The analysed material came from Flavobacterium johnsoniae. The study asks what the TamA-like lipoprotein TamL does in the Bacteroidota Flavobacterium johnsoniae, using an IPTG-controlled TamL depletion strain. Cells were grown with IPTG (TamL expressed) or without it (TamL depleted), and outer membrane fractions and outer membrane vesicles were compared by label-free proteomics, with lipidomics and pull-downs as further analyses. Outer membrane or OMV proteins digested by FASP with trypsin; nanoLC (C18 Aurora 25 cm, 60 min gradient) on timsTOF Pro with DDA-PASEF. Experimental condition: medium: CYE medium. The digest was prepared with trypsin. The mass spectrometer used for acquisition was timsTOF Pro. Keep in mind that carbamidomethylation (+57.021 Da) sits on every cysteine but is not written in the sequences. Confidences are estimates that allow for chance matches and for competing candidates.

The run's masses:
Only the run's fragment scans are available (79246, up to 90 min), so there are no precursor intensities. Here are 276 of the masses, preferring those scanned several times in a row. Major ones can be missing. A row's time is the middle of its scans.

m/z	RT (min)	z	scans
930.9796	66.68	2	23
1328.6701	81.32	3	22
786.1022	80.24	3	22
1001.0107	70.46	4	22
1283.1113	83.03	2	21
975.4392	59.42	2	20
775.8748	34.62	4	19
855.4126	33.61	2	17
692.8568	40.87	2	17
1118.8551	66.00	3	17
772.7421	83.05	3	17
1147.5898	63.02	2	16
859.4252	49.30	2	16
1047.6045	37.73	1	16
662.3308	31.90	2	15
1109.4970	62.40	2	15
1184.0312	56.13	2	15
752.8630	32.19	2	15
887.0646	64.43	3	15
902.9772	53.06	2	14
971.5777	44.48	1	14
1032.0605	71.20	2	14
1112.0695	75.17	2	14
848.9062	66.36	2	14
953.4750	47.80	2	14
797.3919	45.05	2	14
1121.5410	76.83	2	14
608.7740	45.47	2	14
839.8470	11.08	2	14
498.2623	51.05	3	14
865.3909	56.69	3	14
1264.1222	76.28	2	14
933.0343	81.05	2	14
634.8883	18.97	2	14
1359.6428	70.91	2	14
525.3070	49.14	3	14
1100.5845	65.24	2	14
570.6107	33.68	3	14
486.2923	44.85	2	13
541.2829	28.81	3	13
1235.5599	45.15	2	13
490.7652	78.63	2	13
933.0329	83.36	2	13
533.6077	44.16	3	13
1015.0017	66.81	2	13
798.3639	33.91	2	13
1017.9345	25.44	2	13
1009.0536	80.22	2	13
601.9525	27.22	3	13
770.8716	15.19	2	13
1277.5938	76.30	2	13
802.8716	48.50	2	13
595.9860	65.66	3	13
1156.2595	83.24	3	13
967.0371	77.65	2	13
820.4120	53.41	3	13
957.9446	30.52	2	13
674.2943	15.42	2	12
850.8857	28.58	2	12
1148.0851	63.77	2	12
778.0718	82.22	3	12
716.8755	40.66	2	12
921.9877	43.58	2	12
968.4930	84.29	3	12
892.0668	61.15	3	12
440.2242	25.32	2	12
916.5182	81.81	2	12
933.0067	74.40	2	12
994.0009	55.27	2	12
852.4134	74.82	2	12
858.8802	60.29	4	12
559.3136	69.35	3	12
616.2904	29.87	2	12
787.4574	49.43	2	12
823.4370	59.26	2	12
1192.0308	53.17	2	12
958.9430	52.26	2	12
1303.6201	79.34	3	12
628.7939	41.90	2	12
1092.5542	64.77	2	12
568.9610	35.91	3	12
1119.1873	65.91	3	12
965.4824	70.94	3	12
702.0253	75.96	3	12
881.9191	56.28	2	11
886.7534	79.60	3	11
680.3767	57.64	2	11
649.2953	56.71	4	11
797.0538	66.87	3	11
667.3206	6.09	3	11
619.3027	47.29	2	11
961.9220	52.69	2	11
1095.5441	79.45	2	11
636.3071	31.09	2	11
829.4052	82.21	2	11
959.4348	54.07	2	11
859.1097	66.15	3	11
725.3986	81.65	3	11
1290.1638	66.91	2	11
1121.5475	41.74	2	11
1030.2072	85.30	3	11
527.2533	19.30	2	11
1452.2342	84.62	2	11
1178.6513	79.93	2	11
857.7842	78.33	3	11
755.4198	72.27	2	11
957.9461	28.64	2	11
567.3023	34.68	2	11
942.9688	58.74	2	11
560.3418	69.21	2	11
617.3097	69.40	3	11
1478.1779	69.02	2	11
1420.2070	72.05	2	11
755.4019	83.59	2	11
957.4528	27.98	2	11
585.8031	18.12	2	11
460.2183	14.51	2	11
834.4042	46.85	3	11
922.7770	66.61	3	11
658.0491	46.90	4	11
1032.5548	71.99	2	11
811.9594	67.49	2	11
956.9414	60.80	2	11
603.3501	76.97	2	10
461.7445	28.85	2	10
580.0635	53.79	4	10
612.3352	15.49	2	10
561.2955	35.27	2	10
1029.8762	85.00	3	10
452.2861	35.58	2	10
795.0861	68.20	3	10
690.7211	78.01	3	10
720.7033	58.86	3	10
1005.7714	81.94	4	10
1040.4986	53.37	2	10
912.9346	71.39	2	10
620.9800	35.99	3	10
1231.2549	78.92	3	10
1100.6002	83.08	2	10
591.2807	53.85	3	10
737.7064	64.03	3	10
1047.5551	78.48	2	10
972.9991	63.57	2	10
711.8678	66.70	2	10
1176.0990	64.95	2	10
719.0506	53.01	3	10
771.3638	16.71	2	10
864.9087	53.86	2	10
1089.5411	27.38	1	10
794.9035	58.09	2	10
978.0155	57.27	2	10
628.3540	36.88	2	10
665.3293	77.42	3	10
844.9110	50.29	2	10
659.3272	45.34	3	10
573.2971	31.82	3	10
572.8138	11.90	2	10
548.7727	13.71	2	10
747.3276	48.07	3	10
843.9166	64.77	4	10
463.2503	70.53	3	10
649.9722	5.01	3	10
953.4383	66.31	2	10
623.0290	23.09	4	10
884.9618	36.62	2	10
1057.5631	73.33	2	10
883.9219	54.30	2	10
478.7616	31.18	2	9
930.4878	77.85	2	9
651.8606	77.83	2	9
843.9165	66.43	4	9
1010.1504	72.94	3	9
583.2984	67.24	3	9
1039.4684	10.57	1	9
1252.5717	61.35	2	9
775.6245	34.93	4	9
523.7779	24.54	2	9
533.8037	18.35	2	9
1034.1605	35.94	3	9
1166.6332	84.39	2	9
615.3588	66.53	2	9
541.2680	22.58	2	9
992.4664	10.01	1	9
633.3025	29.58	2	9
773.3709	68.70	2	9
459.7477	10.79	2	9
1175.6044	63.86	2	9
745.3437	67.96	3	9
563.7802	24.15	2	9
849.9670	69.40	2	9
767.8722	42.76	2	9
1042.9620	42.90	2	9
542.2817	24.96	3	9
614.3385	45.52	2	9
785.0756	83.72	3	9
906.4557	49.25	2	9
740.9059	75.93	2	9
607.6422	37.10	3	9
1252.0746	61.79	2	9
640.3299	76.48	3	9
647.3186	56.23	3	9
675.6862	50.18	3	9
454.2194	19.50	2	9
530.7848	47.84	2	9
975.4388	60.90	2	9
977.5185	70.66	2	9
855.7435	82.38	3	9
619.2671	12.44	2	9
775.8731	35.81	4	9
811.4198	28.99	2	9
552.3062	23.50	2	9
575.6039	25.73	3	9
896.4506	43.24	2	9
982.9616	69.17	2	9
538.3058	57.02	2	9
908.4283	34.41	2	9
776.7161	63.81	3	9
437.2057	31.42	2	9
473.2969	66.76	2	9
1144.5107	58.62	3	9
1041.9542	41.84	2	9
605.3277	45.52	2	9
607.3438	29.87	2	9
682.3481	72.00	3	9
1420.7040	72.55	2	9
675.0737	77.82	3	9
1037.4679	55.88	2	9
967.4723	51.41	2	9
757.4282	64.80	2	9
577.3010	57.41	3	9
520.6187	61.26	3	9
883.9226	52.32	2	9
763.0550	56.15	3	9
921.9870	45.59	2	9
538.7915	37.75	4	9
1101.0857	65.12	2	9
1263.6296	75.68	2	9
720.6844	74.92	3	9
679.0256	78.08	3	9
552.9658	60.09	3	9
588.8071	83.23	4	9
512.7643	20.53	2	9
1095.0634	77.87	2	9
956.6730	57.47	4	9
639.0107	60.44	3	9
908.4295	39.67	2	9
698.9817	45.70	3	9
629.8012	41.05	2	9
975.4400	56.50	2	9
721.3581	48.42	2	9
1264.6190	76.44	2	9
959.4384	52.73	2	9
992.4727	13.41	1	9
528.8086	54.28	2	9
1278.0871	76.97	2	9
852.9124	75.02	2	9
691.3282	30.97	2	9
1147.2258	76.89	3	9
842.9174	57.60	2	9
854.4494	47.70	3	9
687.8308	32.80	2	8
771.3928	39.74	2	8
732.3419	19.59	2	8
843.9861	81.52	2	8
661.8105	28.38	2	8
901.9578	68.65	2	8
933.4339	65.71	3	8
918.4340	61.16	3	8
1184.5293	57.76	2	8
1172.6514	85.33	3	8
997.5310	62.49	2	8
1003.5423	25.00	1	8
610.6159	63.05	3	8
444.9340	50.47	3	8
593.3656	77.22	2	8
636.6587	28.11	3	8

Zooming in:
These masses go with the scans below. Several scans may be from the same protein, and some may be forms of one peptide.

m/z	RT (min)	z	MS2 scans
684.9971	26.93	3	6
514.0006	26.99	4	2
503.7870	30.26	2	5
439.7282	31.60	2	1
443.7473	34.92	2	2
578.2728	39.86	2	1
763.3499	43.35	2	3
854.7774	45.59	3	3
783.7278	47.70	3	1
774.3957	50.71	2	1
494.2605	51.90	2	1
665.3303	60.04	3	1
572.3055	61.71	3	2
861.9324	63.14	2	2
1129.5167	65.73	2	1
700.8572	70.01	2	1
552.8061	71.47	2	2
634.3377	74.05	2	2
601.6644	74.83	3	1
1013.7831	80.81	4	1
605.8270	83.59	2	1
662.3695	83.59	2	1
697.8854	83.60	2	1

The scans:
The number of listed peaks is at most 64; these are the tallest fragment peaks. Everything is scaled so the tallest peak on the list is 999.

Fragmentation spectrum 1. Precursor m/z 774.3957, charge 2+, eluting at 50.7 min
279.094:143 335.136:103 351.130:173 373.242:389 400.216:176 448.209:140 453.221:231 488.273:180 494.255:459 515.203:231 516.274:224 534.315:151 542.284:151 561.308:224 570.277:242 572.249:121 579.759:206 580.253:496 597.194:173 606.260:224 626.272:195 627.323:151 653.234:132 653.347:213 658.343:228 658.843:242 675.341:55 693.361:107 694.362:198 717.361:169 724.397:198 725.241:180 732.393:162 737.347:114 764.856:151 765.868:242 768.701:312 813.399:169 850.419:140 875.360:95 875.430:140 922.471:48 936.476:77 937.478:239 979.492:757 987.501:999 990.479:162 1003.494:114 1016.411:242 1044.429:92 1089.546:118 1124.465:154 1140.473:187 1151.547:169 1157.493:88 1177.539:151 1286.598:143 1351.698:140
Assigned peaks: 494.255 = y4; 737.347 = y7 +GGE; 850.419 = y8 +I; 987.501 = y9 +H; 335.136 = b3 +GNY; 561.308 = b5 +IL; 542.284 = y10-NH3++; 765.868 = precursor-NH3++
Best candidate: GNYILHIGGEPSYK
Match probability: 90%
Runners-up: -

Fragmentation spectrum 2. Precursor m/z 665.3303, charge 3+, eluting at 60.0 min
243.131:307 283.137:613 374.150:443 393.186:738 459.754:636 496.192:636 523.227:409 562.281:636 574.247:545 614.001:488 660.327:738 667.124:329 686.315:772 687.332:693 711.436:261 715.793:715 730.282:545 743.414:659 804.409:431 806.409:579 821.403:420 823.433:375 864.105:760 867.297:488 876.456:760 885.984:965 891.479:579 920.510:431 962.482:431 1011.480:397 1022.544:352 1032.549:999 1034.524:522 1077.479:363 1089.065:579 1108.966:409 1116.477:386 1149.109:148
Assigned peaks: 562.281 = y5; 804.409 = y7 +EL; 686.315 = b7; 962.482 = b9 +YI; 1077.479 = b10 +D; 660.327 = b12++ +LE
Best candidate: DRQSGAAYIDLELNATEK
Match probability: 90%
Runners-up: -

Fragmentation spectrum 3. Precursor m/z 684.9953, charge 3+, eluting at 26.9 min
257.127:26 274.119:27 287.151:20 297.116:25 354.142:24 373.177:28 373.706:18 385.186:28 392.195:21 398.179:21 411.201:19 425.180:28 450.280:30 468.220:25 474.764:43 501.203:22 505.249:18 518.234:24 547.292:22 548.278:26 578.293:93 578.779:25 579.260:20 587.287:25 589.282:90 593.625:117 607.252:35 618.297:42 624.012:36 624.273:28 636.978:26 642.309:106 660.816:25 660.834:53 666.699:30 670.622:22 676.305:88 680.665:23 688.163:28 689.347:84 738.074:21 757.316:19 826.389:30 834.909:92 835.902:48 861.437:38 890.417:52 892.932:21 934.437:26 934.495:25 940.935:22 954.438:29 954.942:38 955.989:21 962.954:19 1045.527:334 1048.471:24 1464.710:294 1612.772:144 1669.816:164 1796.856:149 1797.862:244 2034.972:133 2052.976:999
Assigned peaks: 547.292 = y4; 373.706 = y6++ +AK; 861.437 = y7 +D; 1045.527 = y9 +PS; 587.287 = y10++ +Q; 660.834 = y11++ +F; 689.347 = y12++ +G; 1464.710 = y13 +S; 834.909 = y15++ +GF; 1796.856 = y16 +Q; 934.437 = y17++ +A; 962.954 = y18++ +G; 642.309 = y18+++; 257.127 = b4; 385.186 = b5 +Q; 589.282 = b7 +GF; 676.305 = b8 +S; 578.293 = y10-H2O++; 578.779 = y10-NH3++; 826.389 = y15-NH3++; 890.417 = y16-NH3++; 954.438 = y18-NH3++; 425.180 = b6-NH3; 2052.976 = precursor; 954.942 = y18-NH3++ isotope; 1797.862 = y16 isotope
Best candidate: GAGAQGFSGFQPSDAKEKDR
Match probability: 99%
Runners-up: -

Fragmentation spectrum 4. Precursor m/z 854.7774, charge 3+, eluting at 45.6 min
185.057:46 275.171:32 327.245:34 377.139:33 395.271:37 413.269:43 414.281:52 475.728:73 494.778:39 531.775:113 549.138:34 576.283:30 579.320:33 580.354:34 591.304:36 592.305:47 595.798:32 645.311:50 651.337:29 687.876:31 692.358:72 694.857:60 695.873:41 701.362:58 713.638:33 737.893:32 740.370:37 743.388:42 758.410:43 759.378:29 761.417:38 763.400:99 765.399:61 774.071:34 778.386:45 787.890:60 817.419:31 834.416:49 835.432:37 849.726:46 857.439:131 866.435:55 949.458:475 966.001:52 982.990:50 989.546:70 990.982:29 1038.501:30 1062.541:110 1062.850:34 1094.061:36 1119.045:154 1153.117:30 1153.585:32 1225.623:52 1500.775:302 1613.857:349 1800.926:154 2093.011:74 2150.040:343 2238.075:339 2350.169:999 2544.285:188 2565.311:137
Assigned peaks: 275.171 = y2 +QK; 591.304 = y5 +SQT; 692.358 = y6 +T; 763.400 = y7 +A; 834.416 = y8 +A; 949.458 = y9 +N(deam); 1062.541 = y10 +I; 531.775 = y10++; 595.798 = y11++ +Q; 787.890 = y15++; 982.990 = y18++ +YAR; 2093.011 = y19 +Q; 2150.040 = y20 +G; 1119.045 = y21++ +S; 2350.169 = y22 +L; 413.269 = b4; 761.417 = b7 +GQY; 494.778 = b9++ +AR; 651.337 = b12++ +PTD; 1500.775 = b14 +AQ; 1613.857 = b15 +I; 1094.061 = b21++; 817.419 = y8-NH3; 857.439 = y16-NH3++; 1038.501 = y19-NH3++; 395.271 = b4-H2O; 580.354 = b6-H2O
Best candidate: IVLSGQYARPTDAQIN(deam)AATSQTQK
Match probability: 99%
Runners-up: -

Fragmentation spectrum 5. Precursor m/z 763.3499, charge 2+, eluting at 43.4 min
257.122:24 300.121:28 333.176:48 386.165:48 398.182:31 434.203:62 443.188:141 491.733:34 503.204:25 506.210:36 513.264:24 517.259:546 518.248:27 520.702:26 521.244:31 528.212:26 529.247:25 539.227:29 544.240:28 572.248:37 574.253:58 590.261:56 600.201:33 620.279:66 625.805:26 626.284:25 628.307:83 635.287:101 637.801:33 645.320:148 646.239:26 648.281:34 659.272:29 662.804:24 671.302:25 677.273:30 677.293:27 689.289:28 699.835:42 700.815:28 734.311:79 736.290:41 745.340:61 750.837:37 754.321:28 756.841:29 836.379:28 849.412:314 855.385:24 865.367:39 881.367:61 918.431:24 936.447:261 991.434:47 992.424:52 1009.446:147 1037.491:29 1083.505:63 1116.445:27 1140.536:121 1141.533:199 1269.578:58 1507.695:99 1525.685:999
Assigned peaks: 333.176 = y3 +DAK; 517.259 = y5 +PS; 645.320 = y6 +Q; 849.412 = y8 +GF; 936.447 = y9 +S; 1083.505 = y10 +F; 1140.536 = y11 +G; 1269.578 = y12 +Q(deam); 635.287 = y12++; 257.122 = b4; 386.165 = b5 +Q(deam); 443.188 = b6 +G; 590.261 = b7 +F; 677.293 = b8 +S; 734.311 = b9 +G; 881.367 = b10 +F; 1009.446 = b11 +Q; 918.431 = y9-H2O; 626.284 = y12-H2O++; 572.248 = b7-H2O; 659.272 = b8-H2O; 991.434 = b11-H2O; 992.424 = b11-NH3; 1525.685 = precursor; 300.121 = internal-PSD
Best candidate: GAGAQ(deam)GFSGFQPSDAK
Match probability: 99%
Runners-up: -

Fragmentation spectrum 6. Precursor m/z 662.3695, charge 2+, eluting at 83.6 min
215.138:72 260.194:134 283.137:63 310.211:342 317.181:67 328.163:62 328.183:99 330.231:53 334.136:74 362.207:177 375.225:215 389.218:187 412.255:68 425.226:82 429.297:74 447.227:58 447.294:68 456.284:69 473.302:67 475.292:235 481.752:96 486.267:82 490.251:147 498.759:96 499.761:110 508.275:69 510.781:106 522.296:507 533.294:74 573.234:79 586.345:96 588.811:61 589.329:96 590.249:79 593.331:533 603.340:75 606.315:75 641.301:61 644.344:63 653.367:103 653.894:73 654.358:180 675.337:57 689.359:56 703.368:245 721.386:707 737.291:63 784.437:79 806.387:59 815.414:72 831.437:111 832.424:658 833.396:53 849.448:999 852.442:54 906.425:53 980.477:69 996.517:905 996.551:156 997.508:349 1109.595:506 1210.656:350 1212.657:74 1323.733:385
Assigned peaks: 260.194 = y2 +LK; 375.225 = y3 +D; 522.296 = y4 +F; 593.331 = y5 +A; 721.386 = y6 +Q; 849.448 = y7 +Q; 425.226 = y7++; 996.517 = y8 +F; 498.759 = y8++; 1109.595 = y9 +L; 1210.656 = y10 +T; 215.138 = b2 +LT; 475.292 = b4 +LF; 603.340 = b5 +Q; 703.368 = y6-H2O; 831.437 = y7-H2O; 832.424 = y7-NH3; 490.251 = y8-NH3++; 310.211 = b3-H2O; 784.437 = b7-H2O; 447.294 = a4; 653.367 = precursor-H2O++; 1323.733 = precursor; 328.163 = internal-QQA; 362.207 = internal-TLF; 389.218 = internal-LFQ
Best candidate: LTLFQQAFDLK
Match probability: 99%
Runners-up: -

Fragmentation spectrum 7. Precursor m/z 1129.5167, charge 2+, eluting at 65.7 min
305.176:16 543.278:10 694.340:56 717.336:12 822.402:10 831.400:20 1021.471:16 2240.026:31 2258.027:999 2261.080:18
Assigned peaks: 305.176 = y3 +SAK; 694.340 = y6 +PEY; 831.400 = y7 +H; 1021.471 = y18++; 543.278 = b5; 2258.027 = precursor
Best candidate: TDVNLDGFSSVYEHPEYSAK
Match probability: 90%
Runners-up: -

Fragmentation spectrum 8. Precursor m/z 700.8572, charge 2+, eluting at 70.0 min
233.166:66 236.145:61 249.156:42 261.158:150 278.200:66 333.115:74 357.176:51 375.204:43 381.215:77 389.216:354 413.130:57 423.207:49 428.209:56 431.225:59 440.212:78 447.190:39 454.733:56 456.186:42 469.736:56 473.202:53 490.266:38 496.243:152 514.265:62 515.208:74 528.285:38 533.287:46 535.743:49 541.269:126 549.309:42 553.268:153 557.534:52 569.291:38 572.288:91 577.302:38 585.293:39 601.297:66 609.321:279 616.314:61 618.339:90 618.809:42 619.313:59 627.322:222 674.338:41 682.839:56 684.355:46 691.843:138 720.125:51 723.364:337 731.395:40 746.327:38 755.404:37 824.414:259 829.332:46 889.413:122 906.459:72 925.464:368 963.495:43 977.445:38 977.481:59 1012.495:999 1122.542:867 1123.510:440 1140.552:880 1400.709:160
Assigned peaks: 381.215 = y3 +FSK; 496.243 = y4 +D; 609.321 = y5 +L; 723.364 = y6 +N; 824.414 = y7 +T; 925.464 = y8 +T; 1012.495 = y9 +S; 1140.552 = y10 +Q; 627.322 = y11++ +L; 261.158 = b2 +FL; 389.216 = b3 +Q; 577.302 = b5 +ST; 1122.542 = y10-H2O; 1123.510 = y10-NH3; 618.809 = y11-NH3++; 233.166 = a2; 691.843 = precursor-H2O++; 1400.709 = precursor; 619.313 = y11-NH3++ isotope
Best candidate: FLQSTTNLDFSK
Match probability: 99%
Runners-up: -

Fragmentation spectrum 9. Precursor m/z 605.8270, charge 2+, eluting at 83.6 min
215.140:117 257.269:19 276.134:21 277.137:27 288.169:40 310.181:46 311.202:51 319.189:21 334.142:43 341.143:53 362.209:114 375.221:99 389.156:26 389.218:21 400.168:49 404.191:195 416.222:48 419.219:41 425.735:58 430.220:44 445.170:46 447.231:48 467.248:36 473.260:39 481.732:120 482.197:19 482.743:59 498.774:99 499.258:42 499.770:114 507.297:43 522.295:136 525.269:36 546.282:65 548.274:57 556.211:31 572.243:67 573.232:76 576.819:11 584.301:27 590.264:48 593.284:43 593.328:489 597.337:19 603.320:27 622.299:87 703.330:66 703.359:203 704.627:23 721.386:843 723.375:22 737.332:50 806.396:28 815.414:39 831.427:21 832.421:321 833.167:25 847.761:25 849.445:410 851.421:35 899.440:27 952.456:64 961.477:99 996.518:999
Compared with scan 6, this peptide measures about 113.09 Da lighter. The peaks in common include that scan's y3, y4, y5, y6, y7 and y8. Moved by the same mass: that scan's b4 to 362.209 (b3 here).
Assigned peaks: 375.221 = y3 +DLK; 522.295 = y4 +F; 593.328 = y5 +A; 721.386 = y6 +Q; 849.445 = y7 +Q; 996.518 = y8 +F; 215.140 = b2 +TL; 362.209 = b3 +F; 831.427 = y7-H2O; 832.421 = y7-NH3; 416.222 = y7-H2O++; 276.134 = internal-FQ; 334.142 = internal-AFD; 389.218 = internal-LFQ; 404.191 = internal-FQQ
Best candidate: TLFQQAFDLK
Match probability: 99%
Runners-up: -

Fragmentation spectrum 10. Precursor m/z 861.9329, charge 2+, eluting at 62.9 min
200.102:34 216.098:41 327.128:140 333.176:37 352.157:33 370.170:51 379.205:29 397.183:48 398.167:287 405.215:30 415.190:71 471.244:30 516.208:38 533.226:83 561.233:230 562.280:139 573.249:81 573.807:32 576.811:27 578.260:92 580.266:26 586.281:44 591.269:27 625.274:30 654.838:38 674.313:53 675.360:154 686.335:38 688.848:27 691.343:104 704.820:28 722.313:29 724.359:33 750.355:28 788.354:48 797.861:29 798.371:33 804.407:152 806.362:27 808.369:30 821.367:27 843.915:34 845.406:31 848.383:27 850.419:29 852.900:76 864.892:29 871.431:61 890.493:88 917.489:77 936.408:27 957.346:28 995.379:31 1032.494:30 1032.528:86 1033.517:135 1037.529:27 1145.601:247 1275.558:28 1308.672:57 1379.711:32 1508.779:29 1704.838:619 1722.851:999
Against scan 2, the neutral mass is about 271.12 Da lighter. Shared peaks include that scan's y5 and y7. Moved by the same mass: that scan's b7 to 415.190 (b5 here), b10 to 806.362 (b8 here).
Assigned peaks: 562.280 = y5; 675.360 = y6 +L; 804.407 = y7 +E; 917.489 = y8 +L; 1032.528 = y9 +D; 1145.601 = y10 +I; 1308.672 = y11 +Y; 654.838 = y11++; 1379.711 = y12 +A; 216.098 = b2 +QS; 415.190 = b5 +GAA; 578.260 = b6 +Y; 691.343 = b7 +I; 806.362 = b8 +D; 327.128 = b4-NH3; 397.183 = b5-H2O; 398.167 = b5-NH3; 561.233 = b6-NH3; 674.313 = b7-NH3; 788.354 = b8-H2O; 1722.851 = precursor; 200.102 = internal-GAA; 471.244 = internal-IDLE
Best candidate: QSGAAYIDLELNATEK
Match probability: 99%
Runners-up: -
Likely also present: SLEQDLM(ox)GNSTTAVIK/2 at m/z 861.93, with 573.249 = b5; 686.335 = b6; 890.493 = y9; 1037.529 = y10

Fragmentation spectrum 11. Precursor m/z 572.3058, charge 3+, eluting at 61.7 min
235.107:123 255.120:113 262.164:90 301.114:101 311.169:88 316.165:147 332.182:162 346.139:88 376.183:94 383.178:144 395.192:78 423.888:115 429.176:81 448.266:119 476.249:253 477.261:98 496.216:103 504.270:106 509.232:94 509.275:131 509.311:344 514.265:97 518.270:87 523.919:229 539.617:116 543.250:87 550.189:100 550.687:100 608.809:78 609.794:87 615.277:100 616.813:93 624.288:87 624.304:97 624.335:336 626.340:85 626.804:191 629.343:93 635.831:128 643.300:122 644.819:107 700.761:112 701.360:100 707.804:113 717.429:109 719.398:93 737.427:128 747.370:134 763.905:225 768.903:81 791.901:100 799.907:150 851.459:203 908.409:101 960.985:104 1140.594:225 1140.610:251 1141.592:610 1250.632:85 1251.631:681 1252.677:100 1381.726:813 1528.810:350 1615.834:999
Assigned peaks: 509.311 = y4; 624.335 = y5 +D; 737.427 = y6 +L; 851.459 = y7 +N; 1140.594 = y10 +STT; 1381.726 = y12 +LQ; 1528.810 = y13 +F; 1615.834 = y14 +S; 719.398 = y6-H2O; 518.270 = y9-H2O++; 1250.632 = y11-H2O; 1251.631 = y11-NH3; 799.907 = y14-NH3++; 316.165 = b3-H2O; 235.107 = internal-SF; 476.249 = internal-SFLQ
Best candidate: VSFLQSTTNLDFSKK
Match probability: 99%
Runners-up: -

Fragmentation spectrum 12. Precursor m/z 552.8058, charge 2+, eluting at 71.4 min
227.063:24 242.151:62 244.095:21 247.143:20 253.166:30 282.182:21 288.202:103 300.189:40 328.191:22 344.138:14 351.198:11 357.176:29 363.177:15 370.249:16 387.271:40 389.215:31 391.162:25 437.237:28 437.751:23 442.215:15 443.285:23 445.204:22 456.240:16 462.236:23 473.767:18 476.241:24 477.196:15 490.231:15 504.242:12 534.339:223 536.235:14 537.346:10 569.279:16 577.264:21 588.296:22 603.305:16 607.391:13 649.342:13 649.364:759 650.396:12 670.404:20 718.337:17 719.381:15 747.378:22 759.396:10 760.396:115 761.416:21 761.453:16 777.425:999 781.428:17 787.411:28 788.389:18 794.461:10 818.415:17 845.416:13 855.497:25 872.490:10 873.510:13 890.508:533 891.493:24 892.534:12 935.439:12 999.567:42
Assigned peaks: 288.202 = y2 +IR; 387.271 = y3 +V; 534.339 = y4 +F; 649.364 = y5 +D; 777.425 = y6 +Q; 389.215 = y6++; 890.508 = y7 +I; 456.240 = b4; 718.337 = b6 +DF; 370.249 = y3-NH3; 760.396 = y6-NH3; 872.490 = y7-H2O; 300.189 = a3; 242.151 = internal-IQ; 247.143 = internal-FV; 357.176 = internal-IQD; 391.162 = internal-QDF; 490.231 = internal-QDFV; 504.242 = internal-IQDF
Best candidate: DVIQDFVIR
Match probability: 99%
Runners-up: -

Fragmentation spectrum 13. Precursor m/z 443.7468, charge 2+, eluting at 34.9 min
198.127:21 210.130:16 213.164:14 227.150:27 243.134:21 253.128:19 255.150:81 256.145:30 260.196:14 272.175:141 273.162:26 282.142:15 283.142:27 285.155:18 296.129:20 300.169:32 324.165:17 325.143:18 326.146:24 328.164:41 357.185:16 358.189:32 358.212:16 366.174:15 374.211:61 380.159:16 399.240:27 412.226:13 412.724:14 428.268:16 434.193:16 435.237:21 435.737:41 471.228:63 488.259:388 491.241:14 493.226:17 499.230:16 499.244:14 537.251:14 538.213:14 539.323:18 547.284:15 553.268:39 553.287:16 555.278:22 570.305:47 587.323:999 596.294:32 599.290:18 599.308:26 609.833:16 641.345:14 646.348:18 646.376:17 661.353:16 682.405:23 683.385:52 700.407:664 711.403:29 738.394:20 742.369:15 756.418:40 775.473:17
Assigned peaks: 374.211 = y4; 488.259 = y5 +N; 587.323 = y6 +V; 700.407 = y7 +L; 300.169 = b2 +WL; 399.240 = b3 +V; 570.305 = b5 +NG; 641.345 = b6 +A; 357.185 = y4-NH3; 471.228 = y5-NH3; 683.385 = y7-NH3; 553.268 = b5-NH3; 272.175 = a2; 435.237 = precursor-NH3++
Best candidate: WLVNGAAR
Match probability: 99%
Runners-up: -

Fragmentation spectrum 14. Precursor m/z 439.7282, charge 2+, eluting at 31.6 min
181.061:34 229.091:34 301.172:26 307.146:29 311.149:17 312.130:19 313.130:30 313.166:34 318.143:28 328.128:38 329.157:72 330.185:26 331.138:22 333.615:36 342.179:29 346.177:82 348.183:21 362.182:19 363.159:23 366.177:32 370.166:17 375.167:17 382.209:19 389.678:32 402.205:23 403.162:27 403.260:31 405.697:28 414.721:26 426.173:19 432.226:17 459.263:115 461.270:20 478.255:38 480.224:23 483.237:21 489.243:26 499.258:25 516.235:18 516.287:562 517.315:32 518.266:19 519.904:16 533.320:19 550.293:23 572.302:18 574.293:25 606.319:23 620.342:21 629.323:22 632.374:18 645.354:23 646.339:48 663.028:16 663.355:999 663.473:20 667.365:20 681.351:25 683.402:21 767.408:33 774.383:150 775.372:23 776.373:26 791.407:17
Assigned peaks: 346.177 = y3 +NGR; 459.263 = y4 +L; 516.287 = y5 +G; 663.355 = y6 +F; 791.407 = y7 +Q; 363.159 = b3 +SQF; 329.157 = y3-NH3; 499.258 = y5-NH3; 646.339 = y6-NH3; 774.383 = y7-NH3; 403.162 = b4-NH3; 516.235 = b5-NH3
Best candidate: SQFGLNGR
Match probability: 99%
Runners-up: -

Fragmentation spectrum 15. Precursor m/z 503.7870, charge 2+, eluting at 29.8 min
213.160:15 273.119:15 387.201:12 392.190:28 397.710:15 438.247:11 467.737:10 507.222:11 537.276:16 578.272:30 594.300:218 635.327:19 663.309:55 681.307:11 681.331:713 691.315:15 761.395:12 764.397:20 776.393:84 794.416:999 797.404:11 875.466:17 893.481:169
Assigned peaks: 537.276 = y4; 594.300 = y5 +G; 681.331 = y6 +S; 794.416 = y7 +L; 397.710 = y7++; 893.481 = y8 +V; 213.160 = b2 +IV; 392.190 = y3-NH3; 875.466 = y8-H2O; 273.119 = internal-SGQ
Best candidate: IVLSGQYAR
Match probability: 99%
Runners-up: -

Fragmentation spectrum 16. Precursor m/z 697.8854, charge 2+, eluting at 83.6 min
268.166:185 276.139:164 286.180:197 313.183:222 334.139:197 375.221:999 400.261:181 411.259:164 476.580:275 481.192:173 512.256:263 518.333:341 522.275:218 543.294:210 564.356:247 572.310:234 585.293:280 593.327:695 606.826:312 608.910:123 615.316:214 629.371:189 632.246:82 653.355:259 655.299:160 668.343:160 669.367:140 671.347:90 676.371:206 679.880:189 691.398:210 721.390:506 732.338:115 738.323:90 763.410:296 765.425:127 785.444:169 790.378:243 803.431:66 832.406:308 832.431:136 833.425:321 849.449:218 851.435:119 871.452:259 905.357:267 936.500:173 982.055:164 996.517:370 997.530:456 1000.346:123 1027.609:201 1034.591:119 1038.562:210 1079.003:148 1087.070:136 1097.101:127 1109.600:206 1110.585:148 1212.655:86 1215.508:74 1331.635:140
Relative to scan 6, the neutral mass is about 71.03 Da heavier. Recurring here: scan 6's y3, y5, y6, y7, y8 and y9.
Assigned peaks: 375.221 = y3 +DLK; 593.327 = y5 +AF; 721.390 = y6 +Q; 849.449 = y7 +Q; 996.517 = y8 +F; 1109.600 = y9 +L; 286.180 = b3 +ALT; 268.166 = b3-H2O; 334.139 = internal-AFD
Best candidate: ALTLFQQAFDLK
Match probability: 99%
Runners-up: -

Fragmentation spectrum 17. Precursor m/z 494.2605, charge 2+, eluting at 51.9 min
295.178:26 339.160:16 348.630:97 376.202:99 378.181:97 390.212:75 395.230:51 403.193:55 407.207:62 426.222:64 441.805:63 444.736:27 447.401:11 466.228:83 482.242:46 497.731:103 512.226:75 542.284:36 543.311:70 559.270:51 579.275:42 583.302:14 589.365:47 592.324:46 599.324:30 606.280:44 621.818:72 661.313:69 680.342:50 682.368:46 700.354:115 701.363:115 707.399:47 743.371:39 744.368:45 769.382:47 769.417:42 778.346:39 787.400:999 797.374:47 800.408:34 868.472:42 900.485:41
Assigned peaks: 395.230 = y3 +TFK; 599.324 = y5 +GF; 787.400 = y7 +ST; 900.485 = y8 +I
Best candidate: SISTGFTFK
Match probability: 99%
Runners-up: -

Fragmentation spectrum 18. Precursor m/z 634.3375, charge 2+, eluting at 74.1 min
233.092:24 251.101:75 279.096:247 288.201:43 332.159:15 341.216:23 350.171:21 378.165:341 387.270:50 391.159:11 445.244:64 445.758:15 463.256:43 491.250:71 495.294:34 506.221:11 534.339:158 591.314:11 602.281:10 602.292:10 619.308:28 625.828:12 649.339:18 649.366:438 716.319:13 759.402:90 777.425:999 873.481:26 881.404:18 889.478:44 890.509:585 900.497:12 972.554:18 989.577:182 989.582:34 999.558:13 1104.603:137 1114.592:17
Compared with scan 12, this peptide measures about 163.06 Da heavier. Recurring here: scan 12's y2, y3, y4, y5, y6 and y7. Shifted by that mass: scan 12's b4 to 619.308 (b5 here), b6 to 881.404 (b7 here).
Assigned peaks: 288.201 = y2 +IR; 387.270 = y3 +V; 534.339 = y4 +F; 649.366 = y5 +D; 777.425 = y6 +Q; 890.509 = y7 +I; 445.758 = y7++; 989.577 = y8 +V; 495.294 = y8++; 1104.603 = y9 +D; 279.096 = b2 +YD; 378.165 = b3 +V; 491.250 = b4 +I; 619.308 = b5 +Q; 881.404 = b7 +DF; 873.481 = y7-NH3; 972.554 = y8-NH3; 602.281 = b5-NH3; 716.319 = b6-H2O; 251.101 = a2; 350.171 = a3; 463.256 = a4; 591.314 = a5; 625.828 = precursor-NH3++; 341.216 = internal-VIQ; 391.159 = internal-QDF
Best candidate: YDVIQDFVIR
Match probability: 99%
Runners-up: -

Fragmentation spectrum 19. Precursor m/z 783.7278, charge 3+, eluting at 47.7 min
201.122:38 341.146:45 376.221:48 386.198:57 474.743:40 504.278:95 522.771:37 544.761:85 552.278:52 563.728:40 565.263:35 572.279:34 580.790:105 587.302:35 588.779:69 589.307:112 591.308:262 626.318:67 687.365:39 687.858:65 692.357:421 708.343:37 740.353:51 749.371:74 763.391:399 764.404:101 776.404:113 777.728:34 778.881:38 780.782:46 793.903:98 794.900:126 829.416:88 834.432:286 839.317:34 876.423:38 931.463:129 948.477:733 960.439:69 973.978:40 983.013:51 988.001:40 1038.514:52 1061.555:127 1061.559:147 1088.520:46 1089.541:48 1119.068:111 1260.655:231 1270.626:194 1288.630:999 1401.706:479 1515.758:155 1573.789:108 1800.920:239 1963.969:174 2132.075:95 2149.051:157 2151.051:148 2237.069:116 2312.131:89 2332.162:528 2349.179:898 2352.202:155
Compared with scan 4, this peptide measures about 213.15 Da lighter. Recurring here: that scan's y5, y6, y7 and y8.
Assigned peaks: 376.221 = y3 +TQK; 504.278 = y4 +Q; 591.308 = y5 +S; 692.357 = y6 +T; 763.391 = y7 +A; 834.432 = y8 +A; 948.477 = y9 +N; 474.743 = y9++; 1061.559 = y10 +I; 1260.655 = y12 +AQ; 1573.789 = y15 +PTD; 1800.920 = y17 +AR; 1963.969 = y18 +Y; 2149.051 = y20 +GQ; 201.122 = b2 +LS; 386.198 = b4 +GQ; 776.404 = b7 +YAR; 1089.541 = b10 +PTD; 580.790 = b11++ +A; 1288.630 = b12 +Q; 1401.706 = b13 +I; 1515.758 = b14 +N; 793.903 = b15++ +A; 829.416 = b16++ +A; 931.463 = y9-NH3; 522.771 = y10-NH3++; 778.881 = y15-NH3++; 973.978 = y18-NH3++; 2132.075 = y20-NH3; 572.279 = b11-NH3++; 1270.626 = b12-H2O; 749.371 = b14-H2O++; 777.728 = precursor-H2O+++; 2349.179 = precursor; 626.318 = internal-PTDAQI
Best candidate: LSGQYARPTDAQINAATSQTQK
Match probability: 99%
Runners-up: -

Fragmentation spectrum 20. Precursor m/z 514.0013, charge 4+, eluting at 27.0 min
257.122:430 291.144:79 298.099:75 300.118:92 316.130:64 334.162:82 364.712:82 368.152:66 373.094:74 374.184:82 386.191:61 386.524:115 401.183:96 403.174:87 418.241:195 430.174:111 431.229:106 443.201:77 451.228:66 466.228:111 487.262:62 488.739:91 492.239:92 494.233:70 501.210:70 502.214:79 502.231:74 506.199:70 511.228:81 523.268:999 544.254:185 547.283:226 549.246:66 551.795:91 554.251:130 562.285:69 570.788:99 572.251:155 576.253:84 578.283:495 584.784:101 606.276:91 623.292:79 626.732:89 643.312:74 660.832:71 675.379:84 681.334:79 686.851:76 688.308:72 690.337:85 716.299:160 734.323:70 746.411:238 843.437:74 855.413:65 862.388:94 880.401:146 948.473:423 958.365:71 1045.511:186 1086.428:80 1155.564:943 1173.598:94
The same neutral mass as scan 3, at another charge and at about the same time. Recurring here: that scan's b4, y4, y9 and y11++.
Assigned peaks: 418.241 = y3 +KDR; 547.283 = y4 +E; 675.379 = y5 +K; 746.411 = y6 +A; 431.229 = y7++ +D; 948.473 = y8 +S; 1045.511 = y9 +P; 523.268 = y9++; 1173.598 = y10 +Q; 660.832 = y11++ +F; 623.292 = y17+++; 257.122 = b4; 880.401 = b10; 364.712 = y6-H2O++; 843.437 = y7-H2O; 466.228 = y8-NH3++; 1155.564 = y10-H2O; 578.283 = y10-H2O++; 368.152 = b5-NH3; 572.251 = b7-NH3; 716.299 = b9-NH3; 862.388 = b10-H2O; 300.118 = internal-PSD
Best candidate: GAGAQGFSGFQPSDAKEKDR
Match probability: 99%
Runners-up: -

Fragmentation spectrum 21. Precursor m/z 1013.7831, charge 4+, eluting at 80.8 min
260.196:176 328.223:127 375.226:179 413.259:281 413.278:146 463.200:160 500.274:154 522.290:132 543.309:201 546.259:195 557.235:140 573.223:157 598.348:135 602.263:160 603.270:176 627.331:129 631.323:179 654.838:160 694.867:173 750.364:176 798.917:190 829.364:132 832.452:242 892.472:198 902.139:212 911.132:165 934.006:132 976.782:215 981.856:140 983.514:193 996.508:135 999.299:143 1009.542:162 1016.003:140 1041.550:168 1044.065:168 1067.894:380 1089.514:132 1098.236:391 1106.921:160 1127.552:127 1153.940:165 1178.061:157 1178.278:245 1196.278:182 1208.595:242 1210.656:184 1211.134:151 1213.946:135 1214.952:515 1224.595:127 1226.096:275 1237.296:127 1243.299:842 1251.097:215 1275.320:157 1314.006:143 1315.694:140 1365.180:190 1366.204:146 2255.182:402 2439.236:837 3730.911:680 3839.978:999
Relative to scan 6, this peptide measures about 2728.38 Da heavier. The peaks in common include scan 6's y2, y3, y4, y8 and y10.
Assigned peaks: 260.196 = y2 +LK; 375.226 = y3 +D; 522.290 = y4 +F; 996.508 = y8; 1210.656 = y10 +TL; 934.006 = y16++; 1041.550 = y18++ +SQ; 2439.236 = y22; 1213.946 = y33+++; 3839.978 = y35 +LS; 413.278 = b4; 598.348 = b6 +GQ; 832.452 = b8 +YA; 543.309 = b10++ +RP; 1365.180 = b26++; 981.856 = b28+++ +LT; 1153.940 = b32+++; 1211.134 = y22-H2O++; 798.917 = b15-NH3++; 1009.542 = precursor-NH3++++; 328.223 = internal-LTL
Best candidate: IVLSGQYARPTDAQINAATSQTQKDALTLFQQAFDLK
Match probability: 90%
Runners-up: -

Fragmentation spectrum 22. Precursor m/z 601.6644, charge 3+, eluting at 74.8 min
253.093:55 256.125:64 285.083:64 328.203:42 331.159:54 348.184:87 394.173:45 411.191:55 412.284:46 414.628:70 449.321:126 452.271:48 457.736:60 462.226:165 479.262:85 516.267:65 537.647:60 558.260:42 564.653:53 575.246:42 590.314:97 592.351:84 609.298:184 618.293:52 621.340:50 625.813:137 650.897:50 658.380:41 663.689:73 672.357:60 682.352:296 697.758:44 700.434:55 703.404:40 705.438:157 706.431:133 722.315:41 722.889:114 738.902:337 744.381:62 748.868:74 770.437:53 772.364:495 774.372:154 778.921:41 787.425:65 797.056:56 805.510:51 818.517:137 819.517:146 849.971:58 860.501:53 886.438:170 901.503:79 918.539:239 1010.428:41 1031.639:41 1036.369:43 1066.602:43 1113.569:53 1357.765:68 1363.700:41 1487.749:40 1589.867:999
Assigned peaks: 348.184 = y3 +NSK; 462.226 = y4 +N; 609.298 = y5 +F; 772.364 = y6 +Y; 1113.569 = y9 +DLI; 625.813 = y10++ +H; 1363.700 = y11 +I; 682.352 = y11++; 738.902 = y12++ +I; 1589.867 = y13 +L; 918.539 = b8; 1031.639 = b9 +I; 331.159 = y3-NH3; 901.503 = b8-NH3; 253.093 = internal-HD; 479.262 = internal-IIHD
Best candidate: NVLIIHDLIYFNNSK
Match probability: 99%
Runners-up: -

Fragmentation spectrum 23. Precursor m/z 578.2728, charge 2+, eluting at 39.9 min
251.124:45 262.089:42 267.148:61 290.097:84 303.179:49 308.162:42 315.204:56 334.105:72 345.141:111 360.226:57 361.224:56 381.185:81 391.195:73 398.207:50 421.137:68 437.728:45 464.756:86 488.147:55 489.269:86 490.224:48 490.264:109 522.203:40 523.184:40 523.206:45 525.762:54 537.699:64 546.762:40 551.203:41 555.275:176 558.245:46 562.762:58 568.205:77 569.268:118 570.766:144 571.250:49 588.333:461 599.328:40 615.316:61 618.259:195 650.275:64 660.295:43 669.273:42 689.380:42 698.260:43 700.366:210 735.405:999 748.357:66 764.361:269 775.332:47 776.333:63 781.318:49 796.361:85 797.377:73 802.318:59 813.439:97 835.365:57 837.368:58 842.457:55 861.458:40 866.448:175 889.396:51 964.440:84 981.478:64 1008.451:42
Assigned peaks: 360.226 = y3 +NVK; 489.269 = y4 +E; 588.333 = y5 +V; 735.405 = y6 +F; 866.448 = y7 +M; 981.478 = y8 +D; 290.097 = b3 +SSD; 421.137 = b4 +M; 568.205 = b5 +F; 964.440 = y8-NH3; 569.268 = precursor-H2O++; 334.105 = internal-SDM
Best candidate: SSDMFVENVK
Match probability: 99%
Runners-up: -

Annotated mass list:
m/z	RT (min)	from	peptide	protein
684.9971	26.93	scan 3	GAGAQGFSGFQPSDAKEKDR	TonB-dependent receptor, plug (A5FJU2)
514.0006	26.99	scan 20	GAGAQGFSGFQPSDAKEKDR	TonB-dependent receptor, plug (A5FJU2)
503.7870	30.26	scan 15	IVLSGQYAR	TonB-dependent receptor, plug (A5FJU2)
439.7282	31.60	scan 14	SQFGLNGR	TonB-dependent receptor, plug (A5FJU2)
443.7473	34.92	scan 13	WLVNGAAR	TonB-dependent receptor, plug (A5FJU2)
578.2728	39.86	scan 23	SSDMFVENVK	Candidate alpha-glycosyltransferase Glycosyltransferase family 4 (A5FN35)
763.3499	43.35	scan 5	GAGAQ(deam)GFSGFQPSDAK	TonB-dependent receptor, plug (A5FJU2)
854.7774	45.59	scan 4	IVLSGQYARPTDAQIN(deam)AATSQTQK	TonB-dependent receptor, plug (A5FJU2)
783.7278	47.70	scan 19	LSGQYARPTDAQINAATSQTQK	TonB-dependent receptor, plug (A5FJU2)
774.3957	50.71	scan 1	GNYILHIGGEPSYK	Candidate alpha-glycosyltransferase Glycosyltransferase family 4 (A5FN35)
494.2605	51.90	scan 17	SISTGFTFK	TonB-dependent receptor, plug (A5FJU2)
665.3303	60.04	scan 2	DRQSGAAYIDLELNATEK	TonB-dependent receptor, plug (A5FJU2)
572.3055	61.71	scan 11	VSFLQSTTNLDFSKK	TonB-dependent receptor, plug (A5FJU2)
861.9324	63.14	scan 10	QSGAAYIDLELNATEK	TonB-dependent receptor, plug (A5FJU2)
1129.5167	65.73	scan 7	TDVNLDGFSSVYEHPEYSAK	TonB-dependent receptor, plug (A5FJU2)
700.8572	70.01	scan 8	FLQSTTNLDFSK	TonB-dependent receptor, plug (A5FJU2)
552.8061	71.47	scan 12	DVIQDFVIR	TonB-dependent receptor, plug (A5FJU2)
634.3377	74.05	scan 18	YDVIQDFVIR	TonB-dependent receptor, plug (A5FJU2)
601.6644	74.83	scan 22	NVLIIHDLIYFNNSK	Candidate alpha-glycosyltransferase Glycosyltransferase family 4 (A5FN35)
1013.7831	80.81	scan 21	IVLSGQYARPTDAQINAATSQTQKDALTLFQQAFDLK	TonB-dependent receptor, plug (A5FJU2)
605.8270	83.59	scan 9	TLFQQAFDLK	TonB-dependent receptor, plug (A5FJU2)
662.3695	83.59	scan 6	LTLFQQAFDLK	TonB-dependent receptor, plug (A5FJU2)
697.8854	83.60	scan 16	ALTLFQQAFDLK	TonB-dependent receptor, plug (A5FJU2)

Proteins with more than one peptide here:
- Scans 1, 22 and 23: 3 peptides of Candidate alpha-glycosyltransferase Glycosyltransferase family 4 (Fjoh_0340, A5FN35). These scans cover residues 99-113, 186-199 and 348-357 of its 366 residues.
- Scans 2, 3, 4, 5, 6, 7, 8, 9, 10, 11, 12, 13, 14, 15, 16, 17, 18, 19, 20 and 21: 19 peptides of TonB-dependent receptor, plug (Fjoh_1490, A5FJU2). These scans cover residues 460-474, 535-578, 663-671, 692-728, 755-764, 845-864 and 931-938 of its 948 residues.